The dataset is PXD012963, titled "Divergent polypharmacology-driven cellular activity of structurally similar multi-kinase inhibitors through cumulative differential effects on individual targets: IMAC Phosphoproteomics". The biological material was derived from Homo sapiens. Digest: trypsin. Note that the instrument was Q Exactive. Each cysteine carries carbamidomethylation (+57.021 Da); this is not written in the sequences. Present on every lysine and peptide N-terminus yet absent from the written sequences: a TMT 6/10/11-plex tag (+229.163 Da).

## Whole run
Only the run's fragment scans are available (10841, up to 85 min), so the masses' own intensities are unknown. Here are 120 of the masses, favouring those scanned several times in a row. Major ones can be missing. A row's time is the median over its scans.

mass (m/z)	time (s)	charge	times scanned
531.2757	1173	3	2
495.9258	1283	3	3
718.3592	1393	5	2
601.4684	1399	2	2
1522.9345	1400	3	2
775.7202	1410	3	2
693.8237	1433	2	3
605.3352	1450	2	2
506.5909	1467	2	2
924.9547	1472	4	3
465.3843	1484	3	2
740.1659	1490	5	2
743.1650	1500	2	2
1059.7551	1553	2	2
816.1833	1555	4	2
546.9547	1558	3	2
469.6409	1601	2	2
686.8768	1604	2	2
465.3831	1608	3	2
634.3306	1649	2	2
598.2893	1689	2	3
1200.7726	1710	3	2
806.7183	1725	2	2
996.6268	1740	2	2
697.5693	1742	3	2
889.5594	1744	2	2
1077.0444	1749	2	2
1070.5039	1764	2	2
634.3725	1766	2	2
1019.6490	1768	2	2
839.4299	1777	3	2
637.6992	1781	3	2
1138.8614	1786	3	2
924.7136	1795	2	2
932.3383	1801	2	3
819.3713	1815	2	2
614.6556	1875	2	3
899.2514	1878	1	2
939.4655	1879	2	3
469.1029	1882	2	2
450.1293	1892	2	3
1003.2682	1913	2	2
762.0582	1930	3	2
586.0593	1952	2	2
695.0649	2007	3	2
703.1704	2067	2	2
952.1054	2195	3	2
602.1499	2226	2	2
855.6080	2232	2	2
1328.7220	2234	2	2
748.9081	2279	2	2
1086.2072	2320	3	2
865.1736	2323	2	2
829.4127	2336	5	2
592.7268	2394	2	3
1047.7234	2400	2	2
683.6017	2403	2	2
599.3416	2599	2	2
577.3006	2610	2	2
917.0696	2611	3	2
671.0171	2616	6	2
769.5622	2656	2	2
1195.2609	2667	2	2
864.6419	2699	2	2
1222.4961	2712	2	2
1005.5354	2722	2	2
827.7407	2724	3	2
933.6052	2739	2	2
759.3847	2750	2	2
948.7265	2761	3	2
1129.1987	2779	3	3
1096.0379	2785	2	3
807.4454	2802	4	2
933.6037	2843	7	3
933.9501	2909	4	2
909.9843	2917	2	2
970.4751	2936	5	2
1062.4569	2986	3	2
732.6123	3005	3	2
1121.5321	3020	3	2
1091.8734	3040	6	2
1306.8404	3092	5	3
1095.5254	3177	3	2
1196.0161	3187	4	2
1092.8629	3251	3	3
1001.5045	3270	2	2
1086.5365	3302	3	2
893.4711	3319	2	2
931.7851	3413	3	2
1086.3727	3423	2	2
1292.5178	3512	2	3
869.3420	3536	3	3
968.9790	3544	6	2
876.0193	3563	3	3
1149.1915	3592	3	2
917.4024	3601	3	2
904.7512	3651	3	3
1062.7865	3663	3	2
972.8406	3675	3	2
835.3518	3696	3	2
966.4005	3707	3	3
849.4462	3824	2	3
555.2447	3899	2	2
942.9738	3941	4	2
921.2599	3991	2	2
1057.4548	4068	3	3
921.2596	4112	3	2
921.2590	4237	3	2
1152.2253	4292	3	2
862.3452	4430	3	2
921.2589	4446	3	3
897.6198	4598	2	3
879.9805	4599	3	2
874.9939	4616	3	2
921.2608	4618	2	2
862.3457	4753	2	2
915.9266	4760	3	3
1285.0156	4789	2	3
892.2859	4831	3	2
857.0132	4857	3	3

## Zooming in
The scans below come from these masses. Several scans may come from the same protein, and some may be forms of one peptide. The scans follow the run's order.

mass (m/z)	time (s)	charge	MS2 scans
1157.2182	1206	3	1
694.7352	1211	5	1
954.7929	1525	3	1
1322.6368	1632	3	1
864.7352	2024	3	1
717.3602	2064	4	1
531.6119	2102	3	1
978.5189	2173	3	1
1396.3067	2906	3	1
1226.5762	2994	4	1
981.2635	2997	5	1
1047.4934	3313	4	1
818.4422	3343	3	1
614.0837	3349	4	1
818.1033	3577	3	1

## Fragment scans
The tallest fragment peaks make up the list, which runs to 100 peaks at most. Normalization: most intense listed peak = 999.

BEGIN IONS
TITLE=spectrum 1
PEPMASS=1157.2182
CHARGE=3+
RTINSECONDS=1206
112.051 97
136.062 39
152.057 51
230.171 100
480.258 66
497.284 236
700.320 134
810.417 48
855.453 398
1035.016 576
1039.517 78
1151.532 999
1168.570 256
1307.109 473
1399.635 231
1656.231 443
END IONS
Fragment ions:
y4	497.284
y7	810.417
y9	1039.517
y10	1168.570
y16^2	1035.016
y21^2	1307.109
b5	855.453
b10	1399.635
b10^2	700.320
y4-17	480.258
y10-17	1151.532
tag ion	230.171
Peptide call: QPREDGNEEDKENQGDETQGQQPPQR with an M+2 precursor
Match probability: 60%
Protein: Y-box-binding protein 1 (YBX1, P67809), if the peptide is right

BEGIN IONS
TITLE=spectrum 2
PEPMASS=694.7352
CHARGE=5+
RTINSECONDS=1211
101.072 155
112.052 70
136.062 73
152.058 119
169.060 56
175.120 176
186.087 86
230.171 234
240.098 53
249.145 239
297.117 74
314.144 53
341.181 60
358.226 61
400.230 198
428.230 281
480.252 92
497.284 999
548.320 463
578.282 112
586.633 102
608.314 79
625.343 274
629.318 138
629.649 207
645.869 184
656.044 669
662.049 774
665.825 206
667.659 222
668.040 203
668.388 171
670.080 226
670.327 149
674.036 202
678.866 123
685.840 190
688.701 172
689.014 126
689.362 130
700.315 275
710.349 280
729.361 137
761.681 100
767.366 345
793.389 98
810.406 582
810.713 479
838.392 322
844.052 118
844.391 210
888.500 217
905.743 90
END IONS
Fragment ions:
y1	175.120
y3	400.230
y4	497.284
y4^2	249.145
y5	625.343
y7	810.406
b1	358.226
b5^2	428.230
b8^2	578.282
b10^2	700.315
b12^3	629.318
b16^3	767.366
b18^3	844.052
b20^3	905.743
y4-17	480.252
y5-17	608.314
y7-17	793.389
internal-QGQ	314.144
imm(Q)	101.072
tag ion	230.171
b12^3 iso1	629.649
b18^3 iso1	844.391
Peptide call: QPREDGNEEDKENQGDETQGQQPPQR with an M+2 precursor
Match probability: 85%
Not ruled out: QPREDGNEEDKEN[+0.9840]QGDETQGQQPPQR with an M+1 precursor 5%
A deamidated peptide is hard to tell from a heavier isotope of the unmodified one.
Protein: Y-box-binding protein 1 (YBX1, P67809)

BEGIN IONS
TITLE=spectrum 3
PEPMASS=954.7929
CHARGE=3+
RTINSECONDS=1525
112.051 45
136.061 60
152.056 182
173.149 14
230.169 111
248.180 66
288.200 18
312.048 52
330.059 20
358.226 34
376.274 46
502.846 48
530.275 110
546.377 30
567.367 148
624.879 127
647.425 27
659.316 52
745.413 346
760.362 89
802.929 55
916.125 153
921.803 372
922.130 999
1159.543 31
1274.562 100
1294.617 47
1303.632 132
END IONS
Fragment ions:
y1	376.274
y3	546.377
y4	647.425
y5^2	502.846
y6^2	567.367
y7^2	624.879
b1	358.226
b3	530.275
b4	659.316
b5	760.362
b9	1159.543
b10	1274.562
y10-98^2	745.413
y11-98^2	802.929
parent-98^3	921.803
tag ion	230.169
parent-98^3 iso1	922.130
Peptide call: QGDETPSTNN[+0.9840]GS[+79.9663]DDEKTGLK with an M+1 precursor
Match probability: 90%
Protein: Rab GTPase-activating protein 1 (RABGAP1, Q9Y3P9)

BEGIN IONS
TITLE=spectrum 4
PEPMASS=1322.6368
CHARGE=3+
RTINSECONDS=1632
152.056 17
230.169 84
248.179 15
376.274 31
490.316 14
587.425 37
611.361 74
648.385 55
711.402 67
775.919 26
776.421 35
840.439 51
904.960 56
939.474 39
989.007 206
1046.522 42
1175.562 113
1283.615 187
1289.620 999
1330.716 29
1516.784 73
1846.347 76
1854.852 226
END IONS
Fragment ions:
y1	376.274
y2	490.316
y4	648.385
y7^2	611.361
y9^2	711.402
y10^2	775.919
y11^2	840.439
y12^2	904.960
b1	587.425
b7	1330.716
b9	1516.784
y13-98^2	939.474
y14-98^2	989.007
y15-98^2	1046.522
y17-98^2	1175.562
tag ion	230.169
y10^2 iso1	776.421
Peptide call: KVEEEQEADEEDVS[+79.9663]EEEAESKEGTNK with an M+2 precursor
Match probability: 90%
Not ruled out: KVEEEQEADEEDVSEEEAES[+79.9663]KEGTNK with an M+2 precursor 5%
Too few site-determining ions to place the modification firmly.
Protein: Thioredoxin-related transmembrane protein 1 (TMX1, Q9H3N1)

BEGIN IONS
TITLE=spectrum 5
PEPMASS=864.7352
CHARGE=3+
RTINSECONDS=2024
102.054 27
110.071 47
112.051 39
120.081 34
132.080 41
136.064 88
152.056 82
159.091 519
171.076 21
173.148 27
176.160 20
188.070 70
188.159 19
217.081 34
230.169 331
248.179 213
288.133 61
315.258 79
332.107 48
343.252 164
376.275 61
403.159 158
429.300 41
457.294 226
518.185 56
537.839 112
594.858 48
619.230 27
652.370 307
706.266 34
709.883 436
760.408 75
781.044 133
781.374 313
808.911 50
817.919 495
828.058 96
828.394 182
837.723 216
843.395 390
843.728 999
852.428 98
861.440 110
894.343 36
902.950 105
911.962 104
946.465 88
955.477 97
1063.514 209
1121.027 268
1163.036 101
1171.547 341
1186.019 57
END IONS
Fragment ions:
b1	343.252
b2	457.294
b5^2	537.839
b6^2	594.858
b7^2	652.370
b8^2	709.883
b9^2	760.408
b10^2	817.919
b11^2	861.440
b12^2	911.962
b13^2	955.477
b15^2	1063.514
b16^2	1121.027
y2-64	288.133
y3-64	403.159
y4-64	518.185
y5-64	619.230
y6-64	706.266
y8-64	894.343
b10-18^2	808.911
b11-18^2	852.428
b12-18^2	902.950
b13-18^2	946.465
a1	315.258
a2	429.300
parent-64^3	843.395
internal-DT	217.081
internal-DDT	332.107
imm(W)	159.091
tag ion	230.169
parent-64^3 iso1	843.728
Peptide call: LNPYKNDDTDSTSTDDM[+15.9949]W
Match probability: 99%
Protein: Protein phosphatase 1A (PPM1A, P35813)

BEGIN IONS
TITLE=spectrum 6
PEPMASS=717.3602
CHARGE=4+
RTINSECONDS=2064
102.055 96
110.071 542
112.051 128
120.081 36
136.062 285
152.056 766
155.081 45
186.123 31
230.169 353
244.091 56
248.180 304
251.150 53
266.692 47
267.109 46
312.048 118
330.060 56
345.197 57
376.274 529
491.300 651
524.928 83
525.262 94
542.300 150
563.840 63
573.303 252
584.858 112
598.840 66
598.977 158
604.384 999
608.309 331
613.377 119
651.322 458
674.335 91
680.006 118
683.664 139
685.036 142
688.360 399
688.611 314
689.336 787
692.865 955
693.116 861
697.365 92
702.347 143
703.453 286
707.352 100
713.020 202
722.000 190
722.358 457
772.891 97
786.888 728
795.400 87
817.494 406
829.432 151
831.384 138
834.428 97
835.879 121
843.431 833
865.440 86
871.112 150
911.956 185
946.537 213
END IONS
Fragment ions:
y1	376.274
y2	491.300
y3	604.384
y4	703.453
y5	817.494
y6	946.537
y7^2	542.300
y8^2	598.840
y14^3	722.358
b1	345.197
b3	573.303
b4	702.347
b5	831.384
b10^2	835.879
b14^3	722.000
b10-98^2	786.888
b11-98^2	843.431
b12-98^2	911.956
parent-98^4	692.865
internal-EN	244.091
internal-LH	251.150
internal-HE	267.109
imm(E)	102.055
imm(H)	110.071
tag ion	230.169
parent-98^4 iso1	693.116
Peptide call: DLDEEGS[+79.9663]EKELHENVLDK
Match probability: 99%
Protein: 17S U2 SnRNP complex component HTATSF1 (HTATSF1, O43719)

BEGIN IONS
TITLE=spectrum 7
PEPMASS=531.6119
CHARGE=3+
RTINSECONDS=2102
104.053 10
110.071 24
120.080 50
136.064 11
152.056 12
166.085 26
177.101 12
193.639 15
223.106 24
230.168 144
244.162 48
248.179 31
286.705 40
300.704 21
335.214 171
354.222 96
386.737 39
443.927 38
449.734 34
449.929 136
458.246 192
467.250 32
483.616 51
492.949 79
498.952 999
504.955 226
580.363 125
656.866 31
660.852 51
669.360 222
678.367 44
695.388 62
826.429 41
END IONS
Fragment ions:
y1	166.085
y2	223.106
y3	580.363
y4	695.388
y5	826.429
b1^2	193.639
b2^2	244.162
b3^2	300.704
y4-17	678.367
b4-98^2	335.214
b6-98^2	458.246
parent-98^3	498.952
imm(M)	104.053
imm(F)	120.080
tag ion	230.168
Peptide call: RTLS[+79.9663]MDKGF
Match probability: 99%
Protein: ATP-dependent 6-phosphofructokinase, liver type (PFKL, P17858)

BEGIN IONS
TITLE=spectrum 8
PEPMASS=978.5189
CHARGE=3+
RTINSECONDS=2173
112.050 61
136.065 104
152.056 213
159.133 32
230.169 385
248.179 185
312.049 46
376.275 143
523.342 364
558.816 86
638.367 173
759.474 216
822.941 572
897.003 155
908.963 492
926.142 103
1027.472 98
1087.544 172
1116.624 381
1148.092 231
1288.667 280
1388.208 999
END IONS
Fragment ions:
y1	376.275
y2	523.342
y3	638.367
y6	1027.472
y9^2	822.941
y11^2	908.963
y14^2	1087.544
b3	759.474
b6	1116.624
b6^2	558.816
b8	1288.667
b10^2	897.003
b14^2	1148.092
tag ion	230.169
Peptide call: GKDIEDGDKFICNDDFK with an M+1 precursor
Match probability: 99%
Protein: Cullin-4B (CUL4B, Q13620)

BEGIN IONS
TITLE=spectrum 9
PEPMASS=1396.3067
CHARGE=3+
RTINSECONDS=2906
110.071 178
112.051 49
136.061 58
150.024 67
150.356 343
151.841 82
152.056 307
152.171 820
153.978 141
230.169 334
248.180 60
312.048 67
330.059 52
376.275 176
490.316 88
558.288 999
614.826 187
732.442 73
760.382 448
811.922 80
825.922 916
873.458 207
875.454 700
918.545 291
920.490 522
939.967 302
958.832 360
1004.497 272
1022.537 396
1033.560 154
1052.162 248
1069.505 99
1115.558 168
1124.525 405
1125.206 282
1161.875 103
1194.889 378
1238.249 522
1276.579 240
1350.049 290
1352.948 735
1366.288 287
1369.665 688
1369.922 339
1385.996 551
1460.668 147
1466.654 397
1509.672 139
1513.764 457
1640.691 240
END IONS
Fragment ions:
b5	760.382
b6	873.458
b9	1115.558
b13	1513.764
b14^2	825.922
b15^2	875.454
b16^2	939.967
b17^2	1004.497
b19-18^2	1124.525
imm(H)	110.071
tag ion	230.169
Peptide call: MENGVLGNALEGVHVEEEEGEKTEDESLVENNDN
Match probability: 60%
Protein: Nuclear autoantigenic sperm protein (NASP, P49321), if the peptide is right

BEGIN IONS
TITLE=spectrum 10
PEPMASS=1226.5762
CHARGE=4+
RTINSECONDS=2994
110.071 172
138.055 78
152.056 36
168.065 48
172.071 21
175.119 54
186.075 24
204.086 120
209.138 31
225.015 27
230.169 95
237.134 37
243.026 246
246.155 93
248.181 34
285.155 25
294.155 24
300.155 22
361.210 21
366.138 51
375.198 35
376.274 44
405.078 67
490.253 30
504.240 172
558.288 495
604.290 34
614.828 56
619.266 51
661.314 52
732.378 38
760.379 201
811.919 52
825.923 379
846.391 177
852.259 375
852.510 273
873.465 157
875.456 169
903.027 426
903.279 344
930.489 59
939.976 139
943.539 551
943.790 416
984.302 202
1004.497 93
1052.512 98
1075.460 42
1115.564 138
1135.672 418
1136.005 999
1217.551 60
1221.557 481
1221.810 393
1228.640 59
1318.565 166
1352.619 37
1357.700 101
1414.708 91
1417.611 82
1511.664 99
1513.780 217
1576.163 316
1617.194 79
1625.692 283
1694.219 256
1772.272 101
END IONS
Fragment ions:
y1	175.119
y2	246.155
y3	375.198
y4	504.240
y5	619.266
y7	846.391
y9	1075.460
y12	1417.611
y24^2	1511.664
y29^2	1772.272
b1	361.210
b2	490.253
b3	604.290
b4	661.314
b5	760.379
b6	873.465
b7	930.489
b9	1115.564
b10	1228.640
b11	1357.700
b12	1414.708
b13	1513.780
b14^2	825.923
b15^2	875.456
b16^2	939.976
b17^2	1004.497
y26-17^2	1617.194
b21-18^2	1217.551
parent-17^4	1221.557
internal-LGN	285.155
internal-GVH	294.155
internal-LEG	300.155
imm(H)	110.071
tag ion	230.169
parent-17^4 iso1	1221.810
Peptide call: MENGVLGNALEGVHVEEEEGEKTEDESLVENNDNIDEEAR with an M+3 precursor
Match probability: 98%
Protein: Nuclear autoantigenic sperm protein (NASP, P49321)

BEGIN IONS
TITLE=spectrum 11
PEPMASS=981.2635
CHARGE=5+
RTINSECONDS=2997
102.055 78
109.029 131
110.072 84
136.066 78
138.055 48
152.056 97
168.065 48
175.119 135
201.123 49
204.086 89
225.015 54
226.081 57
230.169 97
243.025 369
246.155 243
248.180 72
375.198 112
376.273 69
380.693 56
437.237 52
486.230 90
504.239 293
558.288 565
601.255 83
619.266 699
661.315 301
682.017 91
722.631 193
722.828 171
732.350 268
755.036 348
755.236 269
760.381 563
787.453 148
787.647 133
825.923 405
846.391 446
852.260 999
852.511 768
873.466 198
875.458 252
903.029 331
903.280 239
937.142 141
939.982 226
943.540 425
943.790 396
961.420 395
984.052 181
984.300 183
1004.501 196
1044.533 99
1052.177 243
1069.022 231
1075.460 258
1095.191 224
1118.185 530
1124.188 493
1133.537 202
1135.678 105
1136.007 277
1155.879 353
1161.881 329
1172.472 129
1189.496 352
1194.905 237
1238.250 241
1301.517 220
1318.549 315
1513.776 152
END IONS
Fragment ions:
y1	175.119
y2	246.155
y3	375.198
y4	504.239
y5	619.266
y6	732.350
y7	846.391
y8	961.420
y9	1075.460
y10	1189.496
y11	1318.549
b4	661.315
b5	760.381
b6	873.466
b8	1044.533
b13	1513.776
b14^2	825.923
b15^2	875.458
b16^2	939.982
b17^2	1004.501
b18^2	1069.022
b19^2	1133.537
b22^3	937.142
b25^3	1052.177
b26^3	1095.191
y4-18	486.230
y5-18	601.255
y10-17	1172.472
y11-17	1301.517
internal-SL	201.123
imm(E)	102.055
imm(H)	110.072
tag ion	230.169
Peptide call: MENGVLGNALEGVHVEEEEGEKTEDESLVENNDNIDEEAR with an M+2 precursor
Match probability: 98%
Protein: Nuclear autoantigenic sperm protein (NASP, P49321)

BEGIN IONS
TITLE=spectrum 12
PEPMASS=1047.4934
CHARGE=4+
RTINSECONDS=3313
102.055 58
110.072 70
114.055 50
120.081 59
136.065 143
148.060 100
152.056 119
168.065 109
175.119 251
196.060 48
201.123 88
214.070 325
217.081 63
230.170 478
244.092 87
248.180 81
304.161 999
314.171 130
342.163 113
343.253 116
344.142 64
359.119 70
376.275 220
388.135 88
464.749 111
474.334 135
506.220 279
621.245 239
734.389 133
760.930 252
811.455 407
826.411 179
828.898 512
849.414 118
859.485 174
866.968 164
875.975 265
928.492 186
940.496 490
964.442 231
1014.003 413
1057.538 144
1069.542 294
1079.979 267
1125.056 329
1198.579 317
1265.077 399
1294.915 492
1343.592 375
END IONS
Fragment ions:
y1	175.119
y2	304.161
y4	506.220
y5	621.245
y12^2	828.898
y16^2	1079.979
b1	343.253
b4	734.389
b5	849.414
b6	964.442
b10^2	826.411
b13^2	1014.003
b17^2	1265.077
b19-17^2	1343.592
internal-SE	217.081
internal-NE	244.092
internal-EEE	388.135
imm(E)	102.055
imm(F)	120.081
tag ion	230.170
Peptide call: LFEDDDSNEKLFDEEEDSSEKLFDDSDER with an M+2 precursor
Match probability: 90%
Protein: 17S U2 SnRNP complex component HTATSF1 (HTATSF1, O43719)

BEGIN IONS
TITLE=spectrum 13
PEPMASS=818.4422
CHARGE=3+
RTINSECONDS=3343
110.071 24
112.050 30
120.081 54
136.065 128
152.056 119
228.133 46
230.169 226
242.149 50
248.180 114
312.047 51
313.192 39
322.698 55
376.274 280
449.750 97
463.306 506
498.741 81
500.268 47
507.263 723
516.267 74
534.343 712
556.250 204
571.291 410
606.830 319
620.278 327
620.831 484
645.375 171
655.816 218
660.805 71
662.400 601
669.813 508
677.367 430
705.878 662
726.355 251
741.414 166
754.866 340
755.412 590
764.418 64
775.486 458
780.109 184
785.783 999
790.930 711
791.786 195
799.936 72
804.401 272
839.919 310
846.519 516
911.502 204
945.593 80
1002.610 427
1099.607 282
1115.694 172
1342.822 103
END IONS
Fragment ions:
y1	376.274
y2	463.306
y3	534.343
y4	662.400
y5	775.486
y6	846.519
y7	945.593
y8	1002.610
y9	1115.694
y11	1342.822
b6^2	498.741
b7^2	556.250
b8^2	620.278
b9^2	669.813
b10^2	726.355
b11^2	754.866
b12^2	804.401
b13^2	839.919
y4-17	645.375
y4-18^2	322.698
b3-98	500.268
b6-98^2	449.750
b7-98^2	507.263
b8-98^2	571.291
b9-98^2	620.831
b9-18^2	660.805
b10-98^2	677.367
b11-98^2	705.878
b12-98^2	755.412
b13-98^2	790.930
b15-98^2	911.502
parent-98^3	785.783
internal-QV	228.133
internal-LQ	242.149
tag ion	230.169
Peptide call: S[+79.9663]NSRLEDQVIGVALQASK
Match probability: 70%
Not ruled out: SNS[+79.9663]RLEDQVIGVALQASK 30%
Too few site-determining ions to place the modification firmly.
Protein: Glutamine and serine-rich protein 1 (QSER1, Q2KHR3)

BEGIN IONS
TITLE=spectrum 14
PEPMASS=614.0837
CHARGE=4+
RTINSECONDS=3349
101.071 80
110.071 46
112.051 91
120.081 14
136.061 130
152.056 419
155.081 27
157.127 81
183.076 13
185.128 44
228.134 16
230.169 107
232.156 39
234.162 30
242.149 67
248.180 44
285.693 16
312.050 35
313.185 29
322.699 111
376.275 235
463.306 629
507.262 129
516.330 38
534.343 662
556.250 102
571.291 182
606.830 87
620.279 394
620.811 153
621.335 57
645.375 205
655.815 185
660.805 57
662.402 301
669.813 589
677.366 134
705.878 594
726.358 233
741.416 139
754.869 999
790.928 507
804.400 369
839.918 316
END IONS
Fragment ions:
y1	376.275
y2	463.306
y2^2	232.156
y3	534.343
y4	662.402
b7^2	556.250
b8^2	620.279
b9^2	669.813
b10^2	726.358
b11^2	754.869
b12^2	804.400
b13^2	839.918
y3-18	516.330
y4-17	645.375
y4-18^2	322.699
b7-98^2	507.262
b8-98^2	571.291
b9-18^2	660.805
b10-98^2	677.366
b11-98^2	705.878
b13-98^2	790.928
internal-AL	185.128
internal-QV	228.134
internal-LQ	242.149
internal-ALQ	313.185
imm(Q)	101.071
tag ion	230.169
Peptide call: S[+79.9663]NSRLEDQVIGVALQASK
Match probability: 60%
Not ruled out: SNS[+79.9663]RLEDQVIGVALQASK 35%
Too few site-determining ions to place the modification firmly.
Protein: Glutamine and serine-rich protein 1 (QSER1, Q2KHR3)

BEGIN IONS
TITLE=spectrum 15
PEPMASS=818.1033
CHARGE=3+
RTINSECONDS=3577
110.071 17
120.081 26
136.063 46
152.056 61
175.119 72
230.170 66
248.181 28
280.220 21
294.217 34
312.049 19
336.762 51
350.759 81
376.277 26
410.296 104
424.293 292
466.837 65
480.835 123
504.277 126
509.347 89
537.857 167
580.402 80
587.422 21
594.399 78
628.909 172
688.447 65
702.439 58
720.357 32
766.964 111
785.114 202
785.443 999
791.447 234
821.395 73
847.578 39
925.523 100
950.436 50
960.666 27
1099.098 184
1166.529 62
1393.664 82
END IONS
Fragment ions:
y1	175.119
y4	504.277
y6	720.357
y7	821.395
y8	950.436
b1	587.422
b1^2	294.217
b2^2	350.759
b3	847.578
b3^2	424.293
b4	960.666
b4^2	480.835
b5^2	509.347
b6^2	537.857
b7^2	594.399
y10-98	1166.529
y13-98	1393.664
b8-98^2	628.909
b9-98^2	702.439
b10-98^2	766.964
b13-98^2	925.523
parent-98^3	785.114
imm(F)	120.081
tag ion	230.170
parent-98^3 iso1	785.443
Peptide call: KLFIGGLS[+79.9663]FETTDESLR with an M+1 precursor
Match probability: 99%
Protein: Heterogeneous nuclear ribonucleoprotein A1 (HNRNPA1, P09651) (or a close relative)

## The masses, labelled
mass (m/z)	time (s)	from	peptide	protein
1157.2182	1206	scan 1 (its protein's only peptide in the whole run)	QPREDGNEEDKENQGDETQGQQPPQR with an M+2 precursor (uncertain)	YBX1, if the peptide is right (rests on one peptide)
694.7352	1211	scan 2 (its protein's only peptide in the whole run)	QPREDGNEEDKENQGDETQGQQPPQR with an M+2 precursor	YBX1 (rests on one peptide)
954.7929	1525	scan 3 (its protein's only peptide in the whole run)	QGDETPSTNN[+0.9840]GS[+79.9663]DDEKTGLK with an M+1 precursor	RABGAP1 (rests on one peptide)
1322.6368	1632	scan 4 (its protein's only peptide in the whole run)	KVEEEQEADEEDVS[+79.9663]EEEAESKEGTNK with an M+2 precursor (site uncertain)	TMX1 (rests on one peptide)
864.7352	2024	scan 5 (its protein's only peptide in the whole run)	LNPYKNDDTDSTSTDDM[+15.9949]W	PPM1A (rests on one peptide)
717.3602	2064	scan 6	DLDEEGS[+79.9663]EKELHENVLDK	HTATSF1
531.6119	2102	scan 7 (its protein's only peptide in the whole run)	RTLS[+79.9663]MDKGF	PFKL (rests on one peptide)
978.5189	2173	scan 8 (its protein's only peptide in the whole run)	GKDIEDGDKFICNDDFK with an M+1 precursor	CUL4B (rests on one peptide)
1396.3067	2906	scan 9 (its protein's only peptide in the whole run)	MENGVLGNALEGVHVEEEEGEKTEDESLVENNDN (uncertain)	NASP, if the peptide is right (rests on one peptide)
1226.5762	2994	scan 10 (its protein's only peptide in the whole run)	MENGVLGNALEGVHVEEEEGEKTEDESLVENNDNIDEEAR with an M+3 precursor	NASP (rests on one peptide)
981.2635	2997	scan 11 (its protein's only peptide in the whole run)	MENGVLGNALEGVHVEEEEGEKTEDESLVENNDNIDEEAR with an M+2 precursor	NASP (rests on one peptide)
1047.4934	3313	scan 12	LFEDDDSNEKLFDEEEDSSEKLFDDSDER with an M+2 precursor	HTATSF1
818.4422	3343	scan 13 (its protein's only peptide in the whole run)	S[+79.9663]NSRLEDQVIGVALQASK (site uncertain)	QSER1 (rests on one peptide)
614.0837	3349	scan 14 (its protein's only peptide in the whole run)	S[+79.9663]NSRLEDQVIGVALQASK (site uncertain)	QSER1 (rests on one peptide)
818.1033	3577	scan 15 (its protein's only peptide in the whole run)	KLFIGGLS[+79.9663]FETTDESLR with an M+1 precursor	HNRNPA1 (or a close relative) (rests on one peptide)

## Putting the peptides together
- Scans 6 and 12: 2 peptides of 17S U2 SnRNP complex component HTATSF1 (HTATSF1, O43719). These scans cover residues 573-590 and 696-724 of its 755 residues.